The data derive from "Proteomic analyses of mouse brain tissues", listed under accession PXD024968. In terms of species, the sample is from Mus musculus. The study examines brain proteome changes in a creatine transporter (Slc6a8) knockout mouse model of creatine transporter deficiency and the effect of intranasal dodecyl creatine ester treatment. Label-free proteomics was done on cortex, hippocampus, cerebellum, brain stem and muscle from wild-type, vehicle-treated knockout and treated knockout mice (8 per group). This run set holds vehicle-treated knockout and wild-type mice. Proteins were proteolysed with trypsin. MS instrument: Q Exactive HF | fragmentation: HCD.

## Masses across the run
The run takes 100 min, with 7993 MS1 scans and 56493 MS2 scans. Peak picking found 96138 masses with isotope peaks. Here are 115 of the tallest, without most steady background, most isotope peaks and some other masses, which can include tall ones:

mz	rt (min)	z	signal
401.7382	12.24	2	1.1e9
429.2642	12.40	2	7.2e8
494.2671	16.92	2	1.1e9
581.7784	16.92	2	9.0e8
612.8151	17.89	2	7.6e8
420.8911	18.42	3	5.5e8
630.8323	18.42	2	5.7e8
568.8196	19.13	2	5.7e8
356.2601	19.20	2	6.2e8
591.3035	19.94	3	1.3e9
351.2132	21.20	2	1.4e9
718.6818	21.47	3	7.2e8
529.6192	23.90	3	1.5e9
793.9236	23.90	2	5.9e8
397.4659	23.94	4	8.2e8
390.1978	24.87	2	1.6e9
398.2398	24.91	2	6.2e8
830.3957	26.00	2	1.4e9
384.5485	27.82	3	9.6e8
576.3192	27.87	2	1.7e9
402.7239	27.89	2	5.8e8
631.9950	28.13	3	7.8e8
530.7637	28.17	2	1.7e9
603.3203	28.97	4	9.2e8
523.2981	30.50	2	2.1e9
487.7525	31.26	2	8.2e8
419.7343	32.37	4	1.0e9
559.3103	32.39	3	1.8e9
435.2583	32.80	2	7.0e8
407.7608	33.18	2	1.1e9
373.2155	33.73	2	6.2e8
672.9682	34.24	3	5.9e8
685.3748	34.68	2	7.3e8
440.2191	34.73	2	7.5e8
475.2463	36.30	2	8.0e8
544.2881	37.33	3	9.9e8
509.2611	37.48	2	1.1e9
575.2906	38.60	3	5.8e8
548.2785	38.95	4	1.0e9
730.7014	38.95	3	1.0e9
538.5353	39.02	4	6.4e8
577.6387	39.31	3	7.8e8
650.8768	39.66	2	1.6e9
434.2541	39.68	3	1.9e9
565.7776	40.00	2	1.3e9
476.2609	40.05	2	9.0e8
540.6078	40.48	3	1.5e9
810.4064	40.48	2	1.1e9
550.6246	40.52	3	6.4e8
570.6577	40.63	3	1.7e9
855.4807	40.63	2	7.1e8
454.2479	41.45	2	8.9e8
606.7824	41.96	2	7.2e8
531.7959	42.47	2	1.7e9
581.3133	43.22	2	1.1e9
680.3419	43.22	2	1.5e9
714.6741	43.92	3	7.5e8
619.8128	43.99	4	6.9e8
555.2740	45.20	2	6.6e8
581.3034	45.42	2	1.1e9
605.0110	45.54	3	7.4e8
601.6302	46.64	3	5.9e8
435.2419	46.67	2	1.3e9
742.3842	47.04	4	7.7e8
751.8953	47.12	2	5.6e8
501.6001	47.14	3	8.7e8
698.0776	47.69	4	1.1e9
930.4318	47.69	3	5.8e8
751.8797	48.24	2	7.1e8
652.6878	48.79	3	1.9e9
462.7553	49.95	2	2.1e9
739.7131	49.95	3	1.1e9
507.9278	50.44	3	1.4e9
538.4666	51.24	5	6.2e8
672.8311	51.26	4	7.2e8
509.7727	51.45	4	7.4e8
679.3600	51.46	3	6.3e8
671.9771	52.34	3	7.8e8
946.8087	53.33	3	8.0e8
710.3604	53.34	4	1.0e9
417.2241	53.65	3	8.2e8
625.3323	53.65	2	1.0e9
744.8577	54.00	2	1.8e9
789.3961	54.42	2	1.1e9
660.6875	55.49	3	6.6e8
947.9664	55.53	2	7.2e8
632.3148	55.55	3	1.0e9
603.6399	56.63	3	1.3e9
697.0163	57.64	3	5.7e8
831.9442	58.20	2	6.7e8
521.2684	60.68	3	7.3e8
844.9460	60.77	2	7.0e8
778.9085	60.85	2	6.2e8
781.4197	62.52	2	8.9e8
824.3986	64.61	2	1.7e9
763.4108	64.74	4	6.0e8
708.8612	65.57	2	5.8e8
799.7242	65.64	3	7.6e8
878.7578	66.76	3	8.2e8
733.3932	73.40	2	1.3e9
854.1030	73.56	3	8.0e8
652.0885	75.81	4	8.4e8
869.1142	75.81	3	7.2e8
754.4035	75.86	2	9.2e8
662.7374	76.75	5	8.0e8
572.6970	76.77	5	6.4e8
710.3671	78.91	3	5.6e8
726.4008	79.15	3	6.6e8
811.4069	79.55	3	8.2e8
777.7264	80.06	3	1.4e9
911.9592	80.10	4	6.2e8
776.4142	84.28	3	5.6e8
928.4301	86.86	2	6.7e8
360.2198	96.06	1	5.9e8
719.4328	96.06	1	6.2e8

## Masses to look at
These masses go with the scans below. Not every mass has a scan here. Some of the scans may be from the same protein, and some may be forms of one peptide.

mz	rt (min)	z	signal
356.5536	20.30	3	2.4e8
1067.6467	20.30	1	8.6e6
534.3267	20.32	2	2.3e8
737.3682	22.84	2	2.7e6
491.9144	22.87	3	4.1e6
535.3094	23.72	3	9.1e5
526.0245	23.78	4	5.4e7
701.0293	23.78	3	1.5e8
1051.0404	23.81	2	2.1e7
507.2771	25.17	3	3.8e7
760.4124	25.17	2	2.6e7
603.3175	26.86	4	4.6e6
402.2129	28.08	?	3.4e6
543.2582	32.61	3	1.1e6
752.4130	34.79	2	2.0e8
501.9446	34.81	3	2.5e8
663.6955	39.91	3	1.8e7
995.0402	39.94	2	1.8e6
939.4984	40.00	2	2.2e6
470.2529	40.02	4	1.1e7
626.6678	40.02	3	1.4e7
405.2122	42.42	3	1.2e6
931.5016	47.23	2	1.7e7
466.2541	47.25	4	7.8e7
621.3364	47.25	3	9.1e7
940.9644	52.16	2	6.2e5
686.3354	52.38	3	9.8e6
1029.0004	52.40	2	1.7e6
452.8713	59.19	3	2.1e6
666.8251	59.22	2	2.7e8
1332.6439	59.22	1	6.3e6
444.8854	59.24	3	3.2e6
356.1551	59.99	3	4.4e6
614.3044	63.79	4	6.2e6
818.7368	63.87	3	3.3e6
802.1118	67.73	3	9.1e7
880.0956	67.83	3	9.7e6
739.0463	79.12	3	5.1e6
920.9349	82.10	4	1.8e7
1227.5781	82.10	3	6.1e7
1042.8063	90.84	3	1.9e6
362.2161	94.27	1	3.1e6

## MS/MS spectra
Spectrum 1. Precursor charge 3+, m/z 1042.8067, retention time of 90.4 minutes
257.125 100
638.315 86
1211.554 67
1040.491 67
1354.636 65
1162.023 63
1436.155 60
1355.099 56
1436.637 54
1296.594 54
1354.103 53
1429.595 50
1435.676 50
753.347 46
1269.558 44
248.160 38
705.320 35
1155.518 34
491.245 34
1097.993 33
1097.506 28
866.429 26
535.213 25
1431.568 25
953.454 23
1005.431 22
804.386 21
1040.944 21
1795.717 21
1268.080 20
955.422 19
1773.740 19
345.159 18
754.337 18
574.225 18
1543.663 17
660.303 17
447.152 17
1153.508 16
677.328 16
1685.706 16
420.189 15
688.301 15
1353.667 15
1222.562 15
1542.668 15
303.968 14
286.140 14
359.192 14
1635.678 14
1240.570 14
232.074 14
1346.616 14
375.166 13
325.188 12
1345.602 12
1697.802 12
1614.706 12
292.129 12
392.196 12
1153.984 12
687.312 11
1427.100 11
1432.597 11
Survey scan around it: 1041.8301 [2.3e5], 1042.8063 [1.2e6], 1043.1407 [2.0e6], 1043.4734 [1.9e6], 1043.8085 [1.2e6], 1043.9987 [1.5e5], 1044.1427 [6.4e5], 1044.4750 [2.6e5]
Match: unidentified

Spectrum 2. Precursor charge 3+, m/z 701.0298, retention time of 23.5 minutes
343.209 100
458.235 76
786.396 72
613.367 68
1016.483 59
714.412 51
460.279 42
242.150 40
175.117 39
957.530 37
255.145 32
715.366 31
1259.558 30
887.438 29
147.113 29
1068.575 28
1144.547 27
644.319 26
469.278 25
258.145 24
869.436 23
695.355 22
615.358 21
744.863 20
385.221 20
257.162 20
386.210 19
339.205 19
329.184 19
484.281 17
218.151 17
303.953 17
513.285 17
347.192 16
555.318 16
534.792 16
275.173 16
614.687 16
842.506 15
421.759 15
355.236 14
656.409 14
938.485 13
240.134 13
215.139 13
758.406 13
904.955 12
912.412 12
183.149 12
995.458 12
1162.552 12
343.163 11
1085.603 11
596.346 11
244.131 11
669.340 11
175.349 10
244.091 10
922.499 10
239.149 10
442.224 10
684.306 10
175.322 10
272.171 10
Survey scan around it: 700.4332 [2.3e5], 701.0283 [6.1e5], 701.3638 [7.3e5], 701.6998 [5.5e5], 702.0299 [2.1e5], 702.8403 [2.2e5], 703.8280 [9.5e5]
Match: IRDQMAATEQDKTPLQQK
Assignment confidence: confident
Identified fragments: 147.113 = y1, 242.150 = internal-LQ, 244.091 = internal-DQ, 244.131 = internal-DK, 257.162 = y2-H2O, 258.145 = y2-NH3, 275.173 = y2, 339.205 = internal-PLQ, 385.221 = b3, 386.210 = y3-NH3, 421.759 = y7++, 513.285 = b4, 534.792 = y9-NH3++, 596.346 = y5-NH3, 613.367 = y5, 644.319 = b5, 695.355 = parent-NH3+++, 714.412 = y6, 715.366 = b6, 744.863 = b13++, 786.396 = b7, 842.506 = y7, 869.436 = b8-H2O, 887.438 = b8, 904.955 = b16-H2O++, 957.530 = y8, 1016.483 = b9, 1068.575 = y9-NH3, 1085.603 = y9, 1144.547 = b10, 1259.558 = b11

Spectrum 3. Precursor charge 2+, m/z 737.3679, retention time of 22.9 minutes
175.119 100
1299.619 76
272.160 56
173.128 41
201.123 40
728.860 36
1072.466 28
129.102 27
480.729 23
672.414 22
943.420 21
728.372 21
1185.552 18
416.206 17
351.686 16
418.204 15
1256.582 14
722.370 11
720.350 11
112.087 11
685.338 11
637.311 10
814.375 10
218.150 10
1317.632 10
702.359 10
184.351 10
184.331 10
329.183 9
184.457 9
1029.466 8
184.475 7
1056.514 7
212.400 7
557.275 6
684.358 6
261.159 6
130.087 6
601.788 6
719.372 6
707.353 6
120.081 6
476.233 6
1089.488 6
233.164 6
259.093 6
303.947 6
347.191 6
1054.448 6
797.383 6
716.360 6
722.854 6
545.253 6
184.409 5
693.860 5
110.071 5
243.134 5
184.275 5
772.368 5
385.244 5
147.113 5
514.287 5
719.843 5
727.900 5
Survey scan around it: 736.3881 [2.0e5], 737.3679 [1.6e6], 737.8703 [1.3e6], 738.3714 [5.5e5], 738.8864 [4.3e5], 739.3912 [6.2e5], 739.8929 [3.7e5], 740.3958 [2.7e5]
Match: SLALEEEQRQDR
Assignment confidence: confident
Identified fragments: 112.087 = imm(R-NH3), 173.128 = a2, 175.119 = y1, 201.123 = b2, 243.134 = internal-LE, 259.093 = internal-EE, 272.160 = b3, 385.244 = b4, 416.206 = y6++, 418.204 = y3, 480.729 = y7++, 514.287 = b5, 545.253 = y8++, 557.275 = y4-NH3, 601.788 = y9++, 637.311 = y10++, 684.358 = y5-H2O, 685.338 = y5-NH3, 693.860 = y11++, 702.359 = y5, 728.372 = parent-H2O++, 728.860 = parent-NH3++, 772.368 = b7, 814.375 = y6-NH3, 943.420 = y7-NH3, 1072.466 = y8-NH3, 1089.488 = y8, 1185.552 = y9-NH3, 1256.582 = y10-NH3, 1299.619 = b11

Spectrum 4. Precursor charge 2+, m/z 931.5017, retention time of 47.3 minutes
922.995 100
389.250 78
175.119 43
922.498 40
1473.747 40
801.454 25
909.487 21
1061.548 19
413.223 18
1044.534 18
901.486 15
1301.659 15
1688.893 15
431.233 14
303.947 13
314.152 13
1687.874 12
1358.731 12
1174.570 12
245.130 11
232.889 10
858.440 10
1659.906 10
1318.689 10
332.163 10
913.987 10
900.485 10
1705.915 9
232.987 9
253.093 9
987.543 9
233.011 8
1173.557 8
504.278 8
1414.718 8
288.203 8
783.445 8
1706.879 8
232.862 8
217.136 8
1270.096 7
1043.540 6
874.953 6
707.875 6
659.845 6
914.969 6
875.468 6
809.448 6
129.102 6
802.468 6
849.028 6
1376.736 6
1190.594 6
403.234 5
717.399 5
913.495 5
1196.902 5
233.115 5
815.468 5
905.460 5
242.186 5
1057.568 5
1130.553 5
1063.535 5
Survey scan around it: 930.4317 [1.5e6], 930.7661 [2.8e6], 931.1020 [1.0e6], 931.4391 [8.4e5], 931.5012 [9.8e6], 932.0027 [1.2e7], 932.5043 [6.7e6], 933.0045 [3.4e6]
Match: IMSVIKEWGTGRDTLR
Assignment confidence: confident
Identified fragments: 175.119 = y1, 217.136 = a2, 242.186 = internal-IK, 245.130 = b2, 288.203 = y2, 314.152 = b3-H2O, 332.163 = b3, 389.250 = y3, 403.234 = a4, 413.223 = b4-H2O, 431.233 = b4, 504.278 = y4, 659.845 = y11++, 707.875 = y12-NH3++, 717.399 = y6, 783.445 = b7-H2O, 801.454 = b7, 809.448 = y14++, 858.440 = y8-NH3, 874.953 = y15++, 875.468 = y8, 922.498 = parent-H2O++, 922.995 = parent-NH3++, 987.543 = b8, 1043.540 = y9-H2O, 1061.548 = y9, 1173.557 = y10-NH3, 1174.570 = y10-NH3 isotope, 1190.594 = y10, 1301.659 = y11-NH3, 1318.689 = y11, 1358.731 = b12, 1473.747 = b13, 1687.874 = b15

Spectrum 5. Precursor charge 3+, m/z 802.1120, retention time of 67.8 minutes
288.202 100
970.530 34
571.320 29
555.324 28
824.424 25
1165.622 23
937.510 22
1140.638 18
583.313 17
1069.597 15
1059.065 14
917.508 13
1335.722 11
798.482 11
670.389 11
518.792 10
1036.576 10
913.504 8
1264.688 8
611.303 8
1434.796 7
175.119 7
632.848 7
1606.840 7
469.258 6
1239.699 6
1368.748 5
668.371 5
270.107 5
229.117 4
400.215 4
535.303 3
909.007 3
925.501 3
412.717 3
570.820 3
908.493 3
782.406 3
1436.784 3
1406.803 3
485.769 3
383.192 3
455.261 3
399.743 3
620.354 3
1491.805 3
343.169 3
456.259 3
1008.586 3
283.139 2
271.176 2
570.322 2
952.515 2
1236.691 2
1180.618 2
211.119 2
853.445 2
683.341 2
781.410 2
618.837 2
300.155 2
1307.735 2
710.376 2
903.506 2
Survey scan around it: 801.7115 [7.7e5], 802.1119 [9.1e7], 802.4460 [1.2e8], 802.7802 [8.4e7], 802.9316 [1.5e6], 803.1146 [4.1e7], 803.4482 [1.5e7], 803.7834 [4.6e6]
Match: ARDIVPGDIVEVAVGDKVPADIR
Assignment confidence: tentative
Next best: ARDIVPGDIVEVAVGDKVPADLR (tentative)
The sequence fits with Ile and with Leu.
Identified fragments under the best match: 175.119 = y1, 211.119 = b2-NH3, 229.117 = internal-DI, 270.107 = internal-PGD, 271.176 = y2-NH3, 288.202 = y2, 300.155 = internal-EVA, 343.169 = b3, 383.192 = internal-PGDI, 399.743 = y7++, 412.717 = b8++, 456.259 = b4, 469.258 = b9++, 485.769 = y9++, 518.792 = b10++, 535.303 = y10++, 555.324 = b5, 570.820 = y11++, 571.320 = y5, 583.313 = b11++, 611.303 = internal-PGDIVE, 620.354 = y12++, 632.848 = b12++, 668.371 = b13++, 670.389 = y6, 798.482 = y7, 824.424 = b8, 908.493 = b18-H2O++, 913.504 = y8, 917.508 = b18++, 925.501 = y18++, 937.510 = b9, 952.515 = y9-H2O, 970.530 = y9, 1008.586 = a10, 1036.576 = b10, 1059.065 = b21++, 1069.597 = y10, 1140.638 = y11, 1165.622 = b11, 1236.691 = a12, 1239.699 = y12, 1264.688 = b12, 1307.735 = a13, 1335.722 = b13, 1368.748 = y13, 1406.803 = a14, 1434.796 = b14, 1491.805 = b15, 1606.840 = b16

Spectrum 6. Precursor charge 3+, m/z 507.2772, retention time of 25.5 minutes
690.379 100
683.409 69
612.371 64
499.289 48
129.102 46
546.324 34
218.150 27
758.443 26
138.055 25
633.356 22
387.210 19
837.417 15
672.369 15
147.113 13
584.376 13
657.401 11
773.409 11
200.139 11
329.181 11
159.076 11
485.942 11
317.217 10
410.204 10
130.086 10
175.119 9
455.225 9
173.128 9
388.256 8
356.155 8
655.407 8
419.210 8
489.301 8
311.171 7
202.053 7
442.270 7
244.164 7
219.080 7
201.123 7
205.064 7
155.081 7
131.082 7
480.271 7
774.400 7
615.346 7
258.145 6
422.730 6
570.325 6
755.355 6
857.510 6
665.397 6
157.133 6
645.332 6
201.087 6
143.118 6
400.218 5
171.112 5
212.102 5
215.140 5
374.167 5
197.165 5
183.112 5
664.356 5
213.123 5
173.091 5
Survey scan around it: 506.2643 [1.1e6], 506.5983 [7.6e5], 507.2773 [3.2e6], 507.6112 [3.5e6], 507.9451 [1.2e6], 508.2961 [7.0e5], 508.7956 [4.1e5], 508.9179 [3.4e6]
Match: KAEIGIAM(ox)GSGTAVAK
Assignment confidence: confident
Identified fragments: 129.102 = y1-H2O, 130.086 = y1-NH3, 131.082 = internal-GT-CO, 143.118 = internal-IG-CO, 147.113 = y1, 155.081 = internal-TA-H2O, 159.076 = internal-GT, 171.112 = internal-IG, 173.091 = internal-TA, 183.112 = b2-NH3, 200.139 = b2, 201.087 = internal-AE, 201.123 = y2-NH3, 205.064 = internal-M(ox)G, 213.123 = b4-NH3++, 218.150 = y2, 219.080 = internal-AM(ox), 311.171 = b3-H2O, 317.217 = y3, 329.181 = b3, 387.210 = y9-CH4SO++, 388.256 = y4, 410.204 = y9-H2O++, 419.210 = y9++, 442.270 = b4, 485.942 = parent-CH4SO+++, 489.301 = y5, 499.289 = b5, 546.324 = y6, 584.376 = a6, 612.371 = b6, 615.346 = y7-H2O, 633.356 = y7, 665.397 = b7-H2O, 672.369 = y8-H2O, 683.409 = b7, 690.379 = y8, 837.417 = y9

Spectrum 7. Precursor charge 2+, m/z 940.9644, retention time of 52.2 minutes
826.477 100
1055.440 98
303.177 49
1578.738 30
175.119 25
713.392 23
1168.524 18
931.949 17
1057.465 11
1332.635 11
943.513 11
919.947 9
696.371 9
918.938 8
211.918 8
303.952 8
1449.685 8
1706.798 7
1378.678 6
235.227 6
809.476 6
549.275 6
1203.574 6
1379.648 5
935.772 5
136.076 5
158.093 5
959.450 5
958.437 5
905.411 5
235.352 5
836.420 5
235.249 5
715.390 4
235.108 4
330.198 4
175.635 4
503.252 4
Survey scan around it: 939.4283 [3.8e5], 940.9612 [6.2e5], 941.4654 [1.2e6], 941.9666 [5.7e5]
Match: AYTGREFDDLPLAEQR
Assignment confidence: confident
Identified fragments: 136.076 = imm(Y), 158.093 = y1-NH3, 175.119 = y1, 235.108 = b2, 303.177 = y2, 503.252 = y4, 549.275 = b5, 696.371 = y6-NH3, 713.392 = y6, 826.477 = y7, 931.949 = parent-H2O++, 1055.440 = b9, 1168.524 = b10, 1332.635 = y11, 1449.685 = b13, 1578.738 = b14, 1706.798 = b15

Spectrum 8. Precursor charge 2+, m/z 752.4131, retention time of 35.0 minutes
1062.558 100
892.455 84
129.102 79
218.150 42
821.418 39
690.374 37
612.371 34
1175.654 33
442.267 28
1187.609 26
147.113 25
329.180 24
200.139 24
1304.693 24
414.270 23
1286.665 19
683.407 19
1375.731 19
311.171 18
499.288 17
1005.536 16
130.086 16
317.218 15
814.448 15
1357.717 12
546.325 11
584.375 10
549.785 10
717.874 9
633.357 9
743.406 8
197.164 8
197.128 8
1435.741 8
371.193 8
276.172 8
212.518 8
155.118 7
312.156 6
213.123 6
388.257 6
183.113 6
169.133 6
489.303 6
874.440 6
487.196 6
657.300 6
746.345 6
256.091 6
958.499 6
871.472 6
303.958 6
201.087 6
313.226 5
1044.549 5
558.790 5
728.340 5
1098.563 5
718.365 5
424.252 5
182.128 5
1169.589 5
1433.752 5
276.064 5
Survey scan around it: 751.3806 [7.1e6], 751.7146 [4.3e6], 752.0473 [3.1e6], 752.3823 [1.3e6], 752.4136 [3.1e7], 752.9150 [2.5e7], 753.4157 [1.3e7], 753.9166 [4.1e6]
Compared with scan 6, this peptide measures about 16.00 Da lighter. The peaks in common include scan 6's y1, y2, y3, y4, y5, y6, y7 and y8. Moved by the same mass: scan 6's y9 to 821.418.
Match: KAEIGIAMGSGTAVAK
Assignment confidence: confident
Identified fragments: 129.102 = y1-H2O, 130.086 = y1-NH3, 147.113 = y1, 182.128 = b2-H2O, 183.113 = b2-NH3, 200.139 = b2, 201.087 = internal-AE, 218.150 = y2, 311.171 = b3-H2O, 312.156 = b3-NH3, 317.218 = y3, 329.180 = b3, 371.193 = internal-AEIG, 388.257 = y4, 414.270 = a4, 424.252 = b4-H2O, 442.267 = b4, 489.303 = y5, 499.288 = b5, 546.325 = y6, 549.785 = b12-H2O++, 558.790 = b12++, 584.375 = a6, 612.371 = b6, 633.357 = y7, 683.407 = b7, 690.374 = y8, 743.406 = parent-H2O++, 814.448 = b8, 821.418 = y9, 871.472 = b9, 874.440 = y10-H2O, 892.455 = y10, 958.499 = b10, 1005.536 = y11, 1044.549 = y12-H2O, 1062.558 = y12, 1098.563 = b12-H2O, 1169.589 = b13-H2O, 1175.654 = y13, 1187.609 = b13, 1286.665 = b14, 1304.693 = y14, 1357.717 = b15, 1375.731 = y15

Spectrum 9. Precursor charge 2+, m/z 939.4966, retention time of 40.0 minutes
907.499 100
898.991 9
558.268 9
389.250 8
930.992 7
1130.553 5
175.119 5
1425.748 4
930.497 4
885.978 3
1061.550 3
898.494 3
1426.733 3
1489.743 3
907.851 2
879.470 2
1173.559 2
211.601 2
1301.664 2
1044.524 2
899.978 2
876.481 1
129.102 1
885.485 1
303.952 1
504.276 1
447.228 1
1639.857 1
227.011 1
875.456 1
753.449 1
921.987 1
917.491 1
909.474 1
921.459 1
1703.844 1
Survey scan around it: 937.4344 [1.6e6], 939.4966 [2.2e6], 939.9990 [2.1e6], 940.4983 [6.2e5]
Compared with scan 4, this peptide measures about 15.99 Da heavier. Recurring here: that scan's y1, y3, y4 and y9. Shifted by that mass: that scan's b4 to 447.228, b13 to 1489.743.
Match: IM(ox)SVIKEWGTGRDTLR
Assignment confidence: fairly confident
Identified fragments: 175.119 = y1, 389.250 = y3, 447.228 = b4, 504.276 = y4, 753.449 = b7-CH4SO, 907.499 = parent-CH4SO++, 930.497 = parent-H2O++, 930.992 = parent-NH3++, 1044.524 = y9-NH3, 1061.550 = y9, 1173.559 = y10-NH3, 1301.664 = y11-NH3, 1425.748 = b13-CH4SO, 1489.743 = b13

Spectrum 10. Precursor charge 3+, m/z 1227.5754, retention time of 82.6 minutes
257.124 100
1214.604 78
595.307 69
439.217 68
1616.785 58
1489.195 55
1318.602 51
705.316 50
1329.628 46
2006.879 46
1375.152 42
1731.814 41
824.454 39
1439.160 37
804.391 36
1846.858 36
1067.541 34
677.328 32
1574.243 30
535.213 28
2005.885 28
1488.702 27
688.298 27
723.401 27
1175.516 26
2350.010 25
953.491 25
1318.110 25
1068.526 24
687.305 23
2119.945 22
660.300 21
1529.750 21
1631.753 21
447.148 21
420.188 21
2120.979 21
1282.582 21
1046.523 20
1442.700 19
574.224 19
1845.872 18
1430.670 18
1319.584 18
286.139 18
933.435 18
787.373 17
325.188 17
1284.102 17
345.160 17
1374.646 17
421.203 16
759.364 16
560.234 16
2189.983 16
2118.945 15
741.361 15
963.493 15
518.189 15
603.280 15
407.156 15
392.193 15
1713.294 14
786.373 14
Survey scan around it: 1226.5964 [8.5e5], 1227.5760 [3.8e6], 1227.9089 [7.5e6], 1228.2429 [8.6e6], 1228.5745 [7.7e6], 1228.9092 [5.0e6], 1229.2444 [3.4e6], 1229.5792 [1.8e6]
Match: AGQYDGLVELATIC(cam)ALC(cam)NDSSLDFNETKGVYEK
Assignment confidence: confident
Identified fragments: 257.124 = b3, 286.139 = internal-DGL, 345.160 = internal-IC(cam)A, 392.193 = a4, 407.156 = internal-QYD, 420.188 = b4, 421.203 = y3-H2O, 439.217 = y3, 518.189 = b5-NH3, 535.213 = b5, 574.224 = b6-H2O, 595.307 = y5, 677.328 = a7, 687.305 = b7-H2O, 688.298 = b7-NH3, 705.316 = b7, 723.401 = y6, 786.373 = b8-H2O, 787.373 = b8-NH3, 804.391 = b8, 824.454 = y7, 933.435 = b9, 953.491 = y8, 1046.523 = b10, 1067.541 = y9, 1175.516 = y20++, 1214.604 = y10, 1282.582 = y22++, 1318.110 = y23++, 1318.602 = y23++ isotope, 1329.628 = y11, 1374.646 = y24++, 1375.152 = y24++ isotope, 1430.670 = y25-NH3++, 1439.160 = y25++, 1442.700 = y12, 1488.702 = y26++, 1489.195 = y26++ isotope, 1529.750 = y13, 1616.785 = y14, 1731.814 = y15, 1845.872 = y16, 2005.885 = y17, 2006.879 = y17 isotope, 2118.945 = y18, 2119.945 = y18 isotope, 2189.983 = y19, 2350.010 = y20

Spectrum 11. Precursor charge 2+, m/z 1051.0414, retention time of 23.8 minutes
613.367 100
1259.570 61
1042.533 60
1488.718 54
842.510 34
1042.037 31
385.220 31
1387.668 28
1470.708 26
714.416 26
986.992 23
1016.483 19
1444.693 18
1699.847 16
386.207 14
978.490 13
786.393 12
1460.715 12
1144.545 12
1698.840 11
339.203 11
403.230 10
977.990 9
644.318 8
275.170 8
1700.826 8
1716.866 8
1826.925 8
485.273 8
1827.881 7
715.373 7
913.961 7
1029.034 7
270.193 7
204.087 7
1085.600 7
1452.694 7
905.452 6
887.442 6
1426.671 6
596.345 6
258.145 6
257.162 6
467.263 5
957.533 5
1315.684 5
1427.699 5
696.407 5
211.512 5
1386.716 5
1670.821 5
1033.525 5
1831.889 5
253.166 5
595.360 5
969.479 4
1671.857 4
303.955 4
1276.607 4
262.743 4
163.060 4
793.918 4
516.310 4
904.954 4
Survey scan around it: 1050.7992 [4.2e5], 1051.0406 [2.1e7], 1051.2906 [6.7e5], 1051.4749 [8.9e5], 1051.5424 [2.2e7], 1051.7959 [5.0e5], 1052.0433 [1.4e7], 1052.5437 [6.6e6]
The same neutral mass as scan 2, at another charge and at about the same time. Shared peaks include that scan's b10, b11, y2, y5, y6, y7, y8 and y9.
Match: IRDQMAATEQDKTPLQQK
Assignment confidence: confident
Identified fragments: 253.166 = b2-NH3, 257.162 = y2-H2O, 258.145 = y2-NH3, 270.193 = b2, 275.170 = y2, 339.203 = internal-PLQ, 385.220 = b3, 386.207 = y3-NH3, 403.230 = y3, 467.263 = internal-PLQQ, 516.310 = y4, 596.345 = y5-NH3, 613.367 = y5, 644.318 = b5, 696.407 = y6-H2O, 714.416 = y6, 786.393 = b7, 842.510 = y7, 887.442 = b8, 904.954 = b16-H2O++, 905.452 = b16-NH3++, 913.961 = b16++, 957.533 = y8, 969.479 = b17-NH3++, 977.990 = b17++, 978.490 = b17++ isotope, 1016.483 = b9, 1042.037 = parent-H2O++, 1042.533 = parent-NH3++, 1085.600 = y9, 1144.545 = b10, 1259.570 = b11, 1315.684 = y11, 1386.716 = y12, 1387.668 = b12, 1460.715 = a13, 1470.708 = b13-H2O, 1488.718 = b13, 1698.840 = b15, 1699.847 = y15-NH3, 1716.866 = y15, 1826.925 = b16, 1831.889 = y16

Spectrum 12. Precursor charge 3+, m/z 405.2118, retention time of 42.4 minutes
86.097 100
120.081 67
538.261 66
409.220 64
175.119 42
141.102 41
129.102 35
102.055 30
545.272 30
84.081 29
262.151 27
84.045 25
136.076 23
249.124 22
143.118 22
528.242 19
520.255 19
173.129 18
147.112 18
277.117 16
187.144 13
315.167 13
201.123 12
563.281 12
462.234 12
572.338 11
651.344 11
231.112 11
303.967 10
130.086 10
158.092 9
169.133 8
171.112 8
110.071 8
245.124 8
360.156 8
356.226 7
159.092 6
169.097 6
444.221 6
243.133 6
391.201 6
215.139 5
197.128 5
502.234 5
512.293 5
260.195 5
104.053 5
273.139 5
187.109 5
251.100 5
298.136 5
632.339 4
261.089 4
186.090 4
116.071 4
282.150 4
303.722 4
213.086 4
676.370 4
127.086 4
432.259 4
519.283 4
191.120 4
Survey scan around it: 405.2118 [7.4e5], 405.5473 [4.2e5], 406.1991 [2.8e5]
Match: KE(cam)FTLEFSR
Assignment confidence: tentative
Next best: K(cam)EFTLEFSR (doubtful)
These differ only in where the modification sits.
Identified fragments under the best match: 84.045 = imm(E-H2O), 84.081 = imm(K-NH3), 86.097 = imm(L/I), 102.055 = imm(E), 120.081 = imm(F), 158.092 = y1-NH3, 175.119 = y1, 187.144 = internal-TL-CO, 197.128 = internal-TL-H2O, 215.139 = internal-TL, 231.112 = internal-FT-H2O, 243.133 = internal-LE, 245.124 = y2-NH3, 249.124 = internal-FT, 262.151 = y2, 273.139 = b4-H2O++, 277.117 = internal-EF, 298.136 = b2-NH3, 315.167 = b2, 409.220 = y3, 444.221 = b3-H2O, 462.234 = b3, 520.255 = b8++, 538.261 = y4, 545.272 = b4-H2O, 563.281 = b4, 651.344 = y5, 676.370 = b5

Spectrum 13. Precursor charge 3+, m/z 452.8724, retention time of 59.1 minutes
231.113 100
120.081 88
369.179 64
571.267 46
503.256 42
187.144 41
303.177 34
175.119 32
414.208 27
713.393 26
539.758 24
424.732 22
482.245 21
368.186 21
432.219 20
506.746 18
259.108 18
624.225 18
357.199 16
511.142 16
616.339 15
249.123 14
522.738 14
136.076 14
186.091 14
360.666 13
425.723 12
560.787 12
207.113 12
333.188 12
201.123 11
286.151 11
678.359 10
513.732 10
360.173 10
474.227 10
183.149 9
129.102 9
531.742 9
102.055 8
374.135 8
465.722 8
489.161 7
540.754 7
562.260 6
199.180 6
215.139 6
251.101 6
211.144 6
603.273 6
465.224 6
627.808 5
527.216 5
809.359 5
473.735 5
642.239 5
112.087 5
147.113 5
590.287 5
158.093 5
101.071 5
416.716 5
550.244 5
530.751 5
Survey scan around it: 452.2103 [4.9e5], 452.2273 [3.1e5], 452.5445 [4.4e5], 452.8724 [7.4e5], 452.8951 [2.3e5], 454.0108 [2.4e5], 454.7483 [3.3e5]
Relative to scan 7, this peptide measures about 524.32 Da lighter. Shared peaks include scan 7's y1, y2, y4 and y6.
Match: EFDDLPLAEQR with an aluminium ion in place of three protons (+23.958 Da) (unlocalised)
Assignment confidence: fairly confident
Identified fragments: 101.071 = imm(Q), 102.055 = a1, 112.087 = imm(R-NH3), 120.081 = imm(F), 158.093 = y1-NH3, 175.119 = y1, 249.123 = a2, 259.108 = b2-H2O, 286.151 = y2-NH3, 303.177 = y2, 357.199 = y6++, 414.208 = y3-H2O, 432.219 = y3, 503.256 = y4, 531.742 = y9-H2O++, 616.339 = y5, 713.393 = y6

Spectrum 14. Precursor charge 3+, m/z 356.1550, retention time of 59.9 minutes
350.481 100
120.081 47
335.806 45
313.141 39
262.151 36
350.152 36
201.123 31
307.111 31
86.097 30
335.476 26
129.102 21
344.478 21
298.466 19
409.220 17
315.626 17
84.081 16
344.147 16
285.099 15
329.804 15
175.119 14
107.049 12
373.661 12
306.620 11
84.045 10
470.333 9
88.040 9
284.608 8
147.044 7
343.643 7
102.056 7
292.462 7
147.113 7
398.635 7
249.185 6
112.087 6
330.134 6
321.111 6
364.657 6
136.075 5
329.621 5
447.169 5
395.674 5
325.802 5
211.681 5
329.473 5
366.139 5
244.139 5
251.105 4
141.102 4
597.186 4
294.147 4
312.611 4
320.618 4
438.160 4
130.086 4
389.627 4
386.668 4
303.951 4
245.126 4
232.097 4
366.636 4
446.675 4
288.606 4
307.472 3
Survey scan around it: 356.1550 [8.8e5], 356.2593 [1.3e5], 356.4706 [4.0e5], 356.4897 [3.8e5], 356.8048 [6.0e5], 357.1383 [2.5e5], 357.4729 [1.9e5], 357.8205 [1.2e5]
Match: EFTLEFSR and a calcium ion in place of two protons (+37.947 Da), position not fixed by the fragments
Assignment confidence: tentative
Identified fragments: 84.045 = imm(E-H2O), 86.097 = imm(L/I), 102.056 = a1, 112.087 = imm(R-NH3), 120.081 = imm(F), 175.119 = y1, 244.139 = y2-H2O, 245.126 = y2-NH3, 262.151 = y2, 288.606 = y4++, 313.141 = y7+++, 350.152 = parent-H2O+++, 350.481 = parent-NH3+++, 386.668 = y6-H2O++, 395.674 = y6++, 409.220 = y3

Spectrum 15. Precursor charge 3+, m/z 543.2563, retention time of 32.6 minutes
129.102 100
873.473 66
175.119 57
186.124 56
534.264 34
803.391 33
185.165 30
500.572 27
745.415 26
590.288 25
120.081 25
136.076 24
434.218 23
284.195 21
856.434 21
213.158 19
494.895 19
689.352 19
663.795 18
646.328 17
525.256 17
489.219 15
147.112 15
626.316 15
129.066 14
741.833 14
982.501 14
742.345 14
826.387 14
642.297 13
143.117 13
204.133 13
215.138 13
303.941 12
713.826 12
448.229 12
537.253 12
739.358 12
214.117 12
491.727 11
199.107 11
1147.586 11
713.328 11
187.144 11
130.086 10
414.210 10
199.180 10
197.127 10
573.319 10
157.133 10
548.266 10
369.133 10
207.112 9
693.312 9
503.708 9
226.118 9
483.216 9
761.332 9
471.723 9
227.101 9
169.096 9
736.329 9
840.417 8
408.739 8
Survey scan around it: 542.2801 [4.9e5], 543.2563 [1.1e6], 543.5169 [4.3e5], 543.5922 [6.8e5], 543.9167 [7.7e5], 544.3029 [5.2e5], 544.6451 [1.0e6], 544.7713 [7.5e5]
Match: GAPEGVIDRC(cam)NYVR + a sodium ion in place of a proton (+21.982 Da) (site open)
Assignment confidence: fairly confident
Identified fragments: 129.066 = b2, 136.076 = imm(Y), 175.119 = y1, 226.118 = b3, 434.218 = y6++, 483.216 = y7-NH3++, 491.727 = y7++, 500.572 = y12+++, 534.264 = y4-NH3, 537.253 = parent-H2O+++, 548.266 = y8++, 626.316 = y10++, 646.328 = b7, 693.312 = y11-NH3++, 741.833 = y12-NH3++, 761.332 = b8

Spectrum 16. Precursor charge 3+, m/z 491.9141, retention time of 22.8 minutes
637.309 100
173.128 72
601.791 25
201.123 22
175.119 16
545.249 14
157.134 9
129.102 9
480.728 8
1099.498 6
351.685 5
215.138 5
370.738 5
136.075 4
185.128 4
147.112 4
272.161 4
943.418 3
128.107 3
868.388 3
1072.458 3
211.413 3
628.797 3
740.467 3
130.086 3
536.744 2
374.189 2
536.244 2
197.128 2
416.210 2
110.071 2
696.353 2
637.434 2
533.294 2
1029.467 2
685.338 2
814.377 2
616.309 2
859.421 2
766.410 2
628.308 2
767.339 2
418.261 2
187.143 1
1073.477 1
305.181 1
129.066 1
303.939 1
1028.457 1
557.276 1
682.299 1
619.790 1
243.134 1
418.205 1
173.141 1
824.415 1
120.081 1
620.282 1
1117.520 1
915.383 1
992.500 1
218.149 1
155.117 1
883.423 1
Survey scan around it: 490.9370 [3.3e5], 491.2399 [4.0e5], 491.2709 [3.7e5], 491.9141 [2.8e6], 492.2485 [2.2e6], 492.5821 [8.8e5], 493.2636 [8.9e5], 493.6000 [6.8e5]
Same neutral mass as scan 3, at another charge and at about the same time. Shared peaks include that scan's b3, y1, y3, y6++, y7++, y8++, y9++ and y10++.
Match: SLALEEEQRQDR
Assignment confidence: confident
Identified fragments: 157.134 = internal-LA-CO, 173.128 = a2, 175.119 = y1, 185.128 = internal-LA, 201.123 = b2, 215.138 = internal-LE-CO, 243.134 = internal-LE, 272.161 = b3, 351.685 = y5++, 416.210 = y6++, 418.205 = y3, 480.728 = y7++, 536.244 = y8-H2O++, 536.744 = y8-H2O++ isotope, 545.249 = y8++, 557.276 = y4-NH3, 601.791 = y9++, 628.308 = y10-H2O++, 628.797 = y10-NH3++, 637.309 = y10++, 685.338 = y5-NH3, 814.377 = y6-NH3, 943.418 = y7-NH3, 1072.458 = y8-NH3

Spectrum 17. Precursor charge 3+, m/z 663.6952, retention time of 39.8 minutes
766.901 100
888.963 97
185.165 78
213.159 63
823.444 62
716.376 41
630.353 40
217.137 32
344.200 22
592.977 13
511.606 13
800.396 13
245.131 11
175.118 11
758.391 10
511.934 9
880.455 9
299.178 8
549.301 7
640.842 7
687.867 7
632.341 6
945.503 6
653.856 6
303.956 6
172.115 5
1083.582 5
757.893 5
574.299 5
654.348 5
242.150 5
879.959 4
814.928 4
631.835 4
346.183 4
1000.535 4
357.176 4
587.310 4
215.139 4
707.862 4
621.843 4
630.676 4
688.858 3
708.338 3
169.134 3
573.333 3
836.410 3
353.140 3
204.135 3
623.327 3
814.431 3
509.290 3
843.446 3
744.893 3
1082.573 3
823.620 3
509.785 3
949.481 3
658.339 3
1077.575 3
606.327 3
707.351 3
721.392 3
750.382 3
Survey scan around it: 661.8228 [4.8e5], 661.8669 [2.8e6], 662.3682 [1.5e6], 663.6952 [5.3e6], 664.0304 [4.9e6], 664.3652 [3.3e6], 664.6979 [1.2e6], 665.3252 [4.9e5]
Match: VIMITGDNKGTAIAIC(cam)RR
Assignment confidence: confident
Identified fragments: 175.118 = y1, 185.165 = a2, 213.159 = b2, 215.139 = internal-IT, 217.137 = internal-IM-CO, 245.131 = internal-IM, 344.200 = b3, 509.290 = y9++, 549.301 = y15+++, 573.333 = y10++, 587.310 = y4-NH3, 592.977 = y16+++, 621.843 = y11-NH3++, 630.353 = y11++, 630.676 = y17+++, 658.339 = y5-NH3, 687.867 = y12++, 707.862 = y13-NH3++, 716.376 = y13++, 757.893 = y14-H2O++, 758.391 = y14-NH3++, 766.901 = y14++, 814.431 = y15-H2O++, 814.928 = y15-NH3++, 823.444 = y15++, 879.959 = y16-H2O++, 880.455 = y16-NH3++, 888.963 = y16++, 945.503 = y17++, 1000.535 = y9-NH3

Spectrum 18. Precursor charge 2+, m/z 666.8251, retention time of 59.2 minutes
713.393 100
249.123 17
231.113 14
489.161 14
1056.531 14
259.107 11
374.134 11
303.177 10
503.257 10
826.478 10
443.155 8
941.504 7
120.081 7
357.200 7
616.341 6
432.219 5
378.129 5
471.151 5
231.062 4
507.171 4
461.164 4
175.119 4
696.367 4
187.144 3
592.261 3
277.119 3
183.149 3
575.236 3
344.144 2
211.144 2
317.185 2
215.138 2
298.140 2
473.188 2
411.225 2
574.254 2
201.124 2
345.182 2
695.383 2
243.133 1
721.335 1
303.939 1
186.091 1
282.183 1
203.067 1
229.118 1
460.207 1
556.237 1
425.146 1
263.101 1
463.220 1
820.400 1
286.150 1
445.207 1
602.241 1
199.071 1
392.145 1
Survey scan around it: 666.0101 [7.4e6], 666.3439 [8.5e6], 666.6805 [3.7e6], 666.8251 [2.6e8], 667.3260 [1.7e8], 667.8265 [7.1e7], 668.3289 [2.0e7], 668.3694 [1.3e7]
Compared with scan 13, the neutral mass is about 23.96 Da lighter. Shared peaks include scan 13's y1, y2, y3, y4, y5, y6 and y6++.
Match: EFDDLPLAEQR
Assignment confidence: confident
Identified fragments: 120.081 = imm(F), 175.119 = y1, 183.149 = internal-LP-CO, 201.124 = internal-DL-CO, 203.067 = internal-DD-CO, 211.144 = internal-LP, 229.118 = internal-DL, 231.062 = internal-DD, 249.123 = a2, 259.107 = b2-H2O, 263.101 = internal-FD, 277.119 = b2, 282.183 = internal-PLA, 286.150 = y2-NH3, 303.177 = y2, 344.144 = internal-DDL, 357.200 = y6++, 374.134 = b3-H2O, 378.129 = internal-FDD, 392.145 = b3, 411.225 = internal-PLAE, 432.219 = y3, 489.161 = b4-H2O, 503.257 = y4, 507.171 = b4, 602.241 = b5-H2O, 616.341 = y5, 695.383 = y6-H2O, 696.367 = y6-NH3, 713.393 = y6, 826.478 = y7, 941.504 = y8, 1056.531 = y9

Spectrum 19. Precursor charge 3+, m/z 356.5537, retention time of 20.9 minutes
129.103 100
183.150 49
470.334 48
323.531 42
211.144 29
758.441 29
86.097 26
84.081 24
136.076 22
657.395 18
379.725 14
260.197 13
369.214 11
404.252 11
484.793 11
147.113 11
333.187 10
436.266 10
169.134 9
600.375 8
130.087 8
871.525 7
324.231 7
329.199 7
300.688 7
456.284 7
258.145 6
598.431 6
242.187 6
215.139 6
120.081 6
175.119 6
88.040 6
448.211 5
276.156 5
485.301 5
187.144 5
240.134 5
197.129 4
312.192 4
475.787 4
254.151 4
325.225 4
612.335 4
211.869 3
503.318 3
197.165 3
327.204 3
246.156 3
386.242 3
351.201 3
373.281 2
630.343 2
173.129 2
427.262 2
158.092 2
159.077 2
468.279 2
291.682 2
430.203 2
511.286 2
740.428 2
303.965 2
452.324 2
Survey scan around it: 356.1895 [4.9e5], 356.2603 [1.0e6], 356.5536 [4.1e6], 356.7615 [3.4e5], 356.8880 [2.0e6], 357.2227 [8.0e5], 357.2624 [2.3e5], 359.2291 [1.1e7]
Match: VPLTGPVKEK
Assignment confidence: confident
Identified fragments: 84.081 = imm(K-NH3), 86.097 = imm(L/I), 129.103 = y1-H2O, 130.087 = y1-NH3, 147.113 = y1, 169.134 = a2, 197.129 = b2, 254.151 = internal-GPV, 258.145 = y2-H2O, 276.156 = y2, 291.682 = y5-H2O++, 300.688 = y5++, 312.192 = internal-PLT, 323.531 = y9+++, 325.225 = internal-PVK, 329.199 = y6++, 369.214 = internal-PLTG, 379.725 = y7++, 386.242 = y3-H2O, 404.252 = y3, 427.262 = y8-H2O++, 436.266 = y8++, 468.279 = b5, 475.787 = y9-H2O++, 484.793 = y9++, 503.318 = y4, 600.375 = y5, 657.395 = y6, 740.428 = y7-H2O, 758.441 = y7, 871.525 = y8

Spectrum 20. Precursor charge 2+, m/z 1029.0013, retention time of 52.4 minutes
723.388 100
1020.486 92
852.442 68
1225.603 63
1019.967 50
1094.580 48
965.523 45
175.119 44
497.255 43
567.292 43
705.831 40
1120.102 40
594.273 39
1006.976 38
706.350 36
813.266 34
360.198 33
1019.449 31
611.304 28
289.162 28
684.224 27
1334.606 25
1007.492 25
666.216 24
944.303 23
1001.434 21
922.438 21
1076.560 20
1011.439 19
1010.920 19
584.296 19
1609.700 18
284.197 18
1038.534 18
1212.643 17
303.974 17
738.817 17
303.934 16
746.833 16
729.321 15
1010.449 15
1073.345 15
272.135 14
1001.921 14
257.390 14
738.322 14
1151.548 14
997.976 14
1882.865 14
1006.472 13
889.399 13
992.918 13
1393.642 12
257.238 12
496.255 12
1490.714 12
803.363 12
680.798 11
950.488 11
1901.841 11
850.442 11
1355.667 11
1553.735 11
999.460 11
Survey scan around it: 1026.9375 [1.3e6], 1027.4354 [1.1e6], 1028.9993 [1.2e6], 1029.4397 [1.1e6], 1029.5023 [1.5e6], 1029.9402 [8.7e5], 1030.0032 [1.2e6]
Match: IGIFSENEEVTDRAYTGR
Assignment confidence: fairly confident
Identified fragments: 175.119 = y1, 284.197 = b3, 496.255 = y4, 567.292 = y5, 584.296 = y10++, 705.831 = y12++, 706.350 = y6-NH3, 723.388 = y6, 922.438 = y8-NH3, 1019.449 = b9, 1020.486 = parent-NH3++, 1038.534 = y9, 1334.606 = b12, 1393.642 = y12-NH3, 1490.714 = b13, 1609.700 = y14-NH3, 1882.865 = b17

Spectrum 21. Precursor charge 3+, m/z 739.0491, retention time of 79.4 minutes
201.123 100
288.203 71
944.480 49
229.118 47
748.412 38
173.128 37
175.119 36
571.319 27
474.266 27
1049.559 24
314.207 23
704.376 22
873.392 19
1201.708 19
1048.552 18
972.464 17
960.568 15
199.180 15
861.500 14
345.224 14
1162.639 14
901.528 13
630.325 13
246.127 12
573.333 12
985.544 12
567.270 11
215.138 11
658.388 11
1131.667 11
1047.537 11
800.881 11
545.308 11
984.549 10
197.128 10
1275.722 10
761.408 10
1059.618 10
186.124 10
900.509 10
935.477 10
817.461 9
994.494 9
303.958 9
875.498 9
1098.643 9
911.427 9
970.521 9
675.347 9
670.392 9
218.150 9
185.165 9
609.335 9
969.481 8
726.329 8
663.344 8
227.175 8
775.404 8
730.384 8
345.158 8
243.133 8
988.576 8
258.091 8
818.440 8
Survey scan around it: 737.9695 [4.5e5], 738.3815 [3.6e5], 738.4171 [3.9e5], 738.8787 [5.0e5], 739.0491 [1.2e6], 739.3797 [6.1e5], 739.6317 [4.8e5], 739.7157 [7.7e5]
Match: DIVPGDIVEVAVGDKVPADIR plus a calcium ion in place of two protons (+37.947 Da), site not determined
Assignment confidence: doubtful
Next best: DIVPGDIVEVAVGDKVPADLR with a calcium ion in place of two protons (+37.947 Da); the site is not settled (doubtful)
The sequence fits with Ile and with Leu.
Identified fragments under the best match: 175.119 = y1, 201.123 = a2, 229.118 = b2, 288.203 = y2, 474.266 = y4, 571.319 = y5, 670.392 = y6, 935.477 = y18-H2O++, 944.480 = y18++

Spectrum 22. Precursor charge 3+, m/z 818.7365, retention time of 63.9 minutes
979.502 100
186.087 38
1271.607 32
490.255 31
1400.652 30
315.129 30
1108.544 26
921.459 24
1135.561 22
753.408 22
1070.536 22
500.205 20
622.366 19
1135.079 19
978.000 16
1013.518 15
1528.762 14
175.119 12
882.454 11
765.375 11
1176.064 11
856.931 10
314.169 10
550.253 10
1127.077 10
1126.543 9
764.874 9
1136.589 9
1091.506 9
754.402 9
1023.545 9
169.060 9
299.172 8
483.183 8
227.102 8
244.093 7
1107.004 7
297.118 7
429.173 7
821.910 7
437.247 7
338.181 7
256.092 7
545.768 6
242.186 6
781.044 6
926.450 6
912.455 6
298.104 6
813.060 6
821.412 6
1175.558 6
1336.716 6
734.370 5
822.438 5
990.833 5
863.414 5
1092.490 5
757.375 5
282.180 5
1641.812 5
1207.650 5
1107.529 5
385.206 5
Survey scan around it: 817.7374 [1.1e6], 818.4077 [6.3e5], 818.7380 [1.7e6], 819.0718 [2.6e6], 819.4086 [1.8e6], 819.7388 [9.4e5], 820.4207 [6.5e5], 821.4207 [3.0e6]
Match: NAENAIEALKEYEPEMGKVYR
Assignment confidence: confident
Identified fragments: 169.060 = b2-NH3, 175.119 = y1, 186.087 = b2, 227.102 = internal-EP, 242.186 = internal-LK, 244.093 = internal-EN, 297.118 = b3-H2O, 298.104 = b3-NH3, 299.172 = internal-NAI, 314.169 = internal-AIE, 315.129 = b3, 338.181 = y2, 385.206 = internal-AIEA, 429.173 = b4, 437.247 = y3, 483.183 = b5-NH3, 490.255 = y8++, 500.205 = b5, 545.768 = y9-H2O++, 550.253 = internal-KEYE, 622.366 = y5, 753.408 = y6, 764.874 = y12++, 765.375 = y12++ isotope, 813.060 = parent-NH3+++, 821.412 = y13++, 821.910 = y13++ isotope, 856.931 = y14++, 882.454 = y7, 912.455 = y15-H2O++, 921.459 = y15++, 926.450 = b9, 978.000 = y16++, 979.502 = y8, 1013.518 = y17++, 1070.536 = y18++, 1091.506 = y9-NH3, 1108.544 = y9, 1126.543 = y19-NH3++, 1271.607 = y10, 1400.652 = y11, 1528.762 = y12, 1641.812 = y13

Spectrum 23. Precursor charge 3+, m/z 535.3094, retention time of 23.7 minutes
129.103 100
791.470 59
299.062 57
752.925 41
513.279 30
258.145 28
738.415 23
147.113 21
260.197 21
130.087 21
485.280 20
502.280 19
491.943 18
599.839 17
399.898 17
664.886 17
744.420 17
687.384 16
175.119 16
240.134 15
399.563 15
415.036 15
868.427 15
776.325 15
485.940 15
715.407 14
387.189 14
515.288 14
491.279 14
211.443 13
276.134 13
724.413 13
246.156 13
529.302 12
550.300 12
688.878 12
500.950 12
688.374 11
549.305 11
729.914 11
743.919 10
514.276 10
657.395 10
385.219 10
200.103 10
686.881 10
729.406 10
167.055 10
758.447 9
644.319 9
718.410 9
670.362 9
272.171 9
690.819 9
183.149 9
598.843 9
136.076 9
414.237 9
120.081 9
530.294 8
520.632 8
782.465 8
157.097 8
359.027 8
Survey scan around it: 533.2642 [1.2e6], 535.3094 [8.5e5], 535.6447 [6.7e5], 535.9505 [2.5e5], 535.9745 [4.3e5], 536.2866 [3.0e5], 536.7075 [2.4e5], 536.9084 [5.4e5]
Match: none found

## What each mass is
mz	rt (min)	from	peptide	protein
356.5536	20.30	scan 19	VPLTGPVKEK	Atp2a1
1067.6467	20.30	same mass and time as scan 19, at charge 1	VPLTGPVKEK	Atp2a1
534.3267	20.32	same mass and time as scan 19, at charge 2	VPLTGPVKEK	Atp2a1
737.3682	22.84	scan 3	SLALEEEQRQDR	Hhatl
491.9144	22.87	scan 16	SLALEEEQRQDR	Hhatl
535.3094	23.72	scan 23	unknown	-
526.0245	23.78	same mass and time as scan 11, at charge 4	IRDQMAATEQDKTPLQQK	Atp2a1
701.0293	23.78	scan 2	IRDQMAATEQDKTPLQQK	Atp2a1
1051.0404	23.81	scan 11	IRDQMAATEQDKTPLQQK	Atp2a1
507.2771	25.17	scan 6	KAEIGIAM(ox)GSGTAVAK	Atp2a1 (or a close relative)
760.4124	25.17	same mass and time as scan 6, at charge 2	KAEIGIAM(ox)GSGTAVAK	Atp2a1 (or a close relative)
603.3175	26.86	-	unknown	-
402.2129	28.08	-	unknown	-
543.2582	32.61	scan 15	GAPEGVIDRC(cam)NYVR plus a sodium ion in place of a proton (+21.982 Da), site not determined	Atp2a1
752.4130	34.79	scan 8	KAEIGIAMGSGTAVAK	Atp2a1 (or a close relative)
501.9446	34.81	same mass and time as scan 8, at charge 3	KAEIGIAMGSGTAVAK	Atp2a1 (or a close relative)
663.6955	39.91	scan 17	VIMITGDNKGTAIAIC(cam)RR	Atp2a1
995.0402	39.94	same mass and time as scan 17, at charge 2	VIMITGDNKGTAIAIC(cam)RR	Atp2a1
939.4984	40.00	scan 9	IM(ox)SVIKEWGTGRDTLR	Atp2a1
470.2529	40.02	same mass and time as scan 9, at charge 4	IM(ox)SVIKEWGTGRDTLR	Atp2a1
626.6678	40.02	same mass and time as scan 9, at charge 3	IM(ox)SVIKEWGTGRDTLR	Atp2a1
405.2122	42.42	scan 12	KE(cam)FTLEFSR (only a guess)	Atp2a1 (or a close relative), if the peptide is right
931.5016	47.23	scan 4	IMSVIKEWGTGRDTLR	Atp2a1
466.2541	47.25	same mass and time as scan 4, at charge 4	IMSVIKEWGTGRDTLR	Atp2a1
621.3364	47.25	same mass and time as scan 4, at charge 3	IMSVIKEWGTGRDTLR	Atp2a1
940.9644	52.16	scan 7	AYTGREFDDLPLAEQR	Atp2a1
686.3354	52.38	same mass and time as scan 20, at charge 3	IGIFSENEEVTDRAYTGR	Atp2a1
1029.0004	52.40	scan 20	IGIFSENEEVTDRAYTGR	Atp2a1
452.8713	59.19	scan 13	EFDDLPLAEQR with an aluminium ion in place of three protons (+23.958 Da) (unlocalised)	Atp2a1
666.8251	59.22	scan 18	EFDDLPLAEQR	Atp2a1
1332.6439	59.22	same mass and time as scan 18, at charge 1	EFDDLPLAEQR	Atp2a1
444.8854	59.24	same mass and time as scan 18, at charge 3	EFDDLPLAEQR	Atp2a1
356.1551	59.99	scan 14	EFTLEFSR with a calcium ion in place of two protons (+37.947 Da) (unlocalised) (uncertain)	Atp2a1 (or a close relative), if the peptide is right
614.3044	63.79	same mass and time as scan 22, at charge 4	NAENAIEALKEYEPEMGKVYR	Atp2a1 (or a close relative)
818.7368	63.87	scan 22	NAENAIEALKEYEPEMGKVYR	Atp2a1 (or a close relative)
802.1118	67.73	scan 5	ARDIVPGDIVEVAVGDKVPADIR (I or L uncertain)	Atp2a1 (or a close relative)
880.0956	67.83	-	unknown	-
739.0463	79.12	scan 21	DIVPGDIVEVAVGDKVPADIR plus a calcium ion in place of two protons (+37.947 Da), site not determined (only a guess)	Atp2a1 (or a close relative), if the peptide is right
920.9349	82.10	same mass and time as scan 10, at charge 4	AGQYDGLVELATIC(cam)ALC(cam)NDSSLDFNETKGVYEK	Atp2a1
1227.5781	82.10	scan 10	AGQYDGLVELATIC(cam)ALC(cam)NDSSLDFNETKGVYEK	Atp2a1
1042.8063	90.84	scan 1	unknown	-
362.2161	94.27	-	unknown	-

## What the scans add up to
- Scans 2, 4, 5, 6, 7, 8, 9, 10, 11, 13, 15, 17, 18, 19, 20 and 22: 12 peptides of Sarcoplasmic/endoplasmic reticulum calcium ATPase 1 (Atp2a1, Q8R429). These scans cover residues 111-131, 142-164, 235-252, 404-436, 516-529, 535-560, 621-667 and 713-728 of its 994 residues. 3 of the peptides could also come from a close relative. Scans 12, 14 and 21 may belong here too.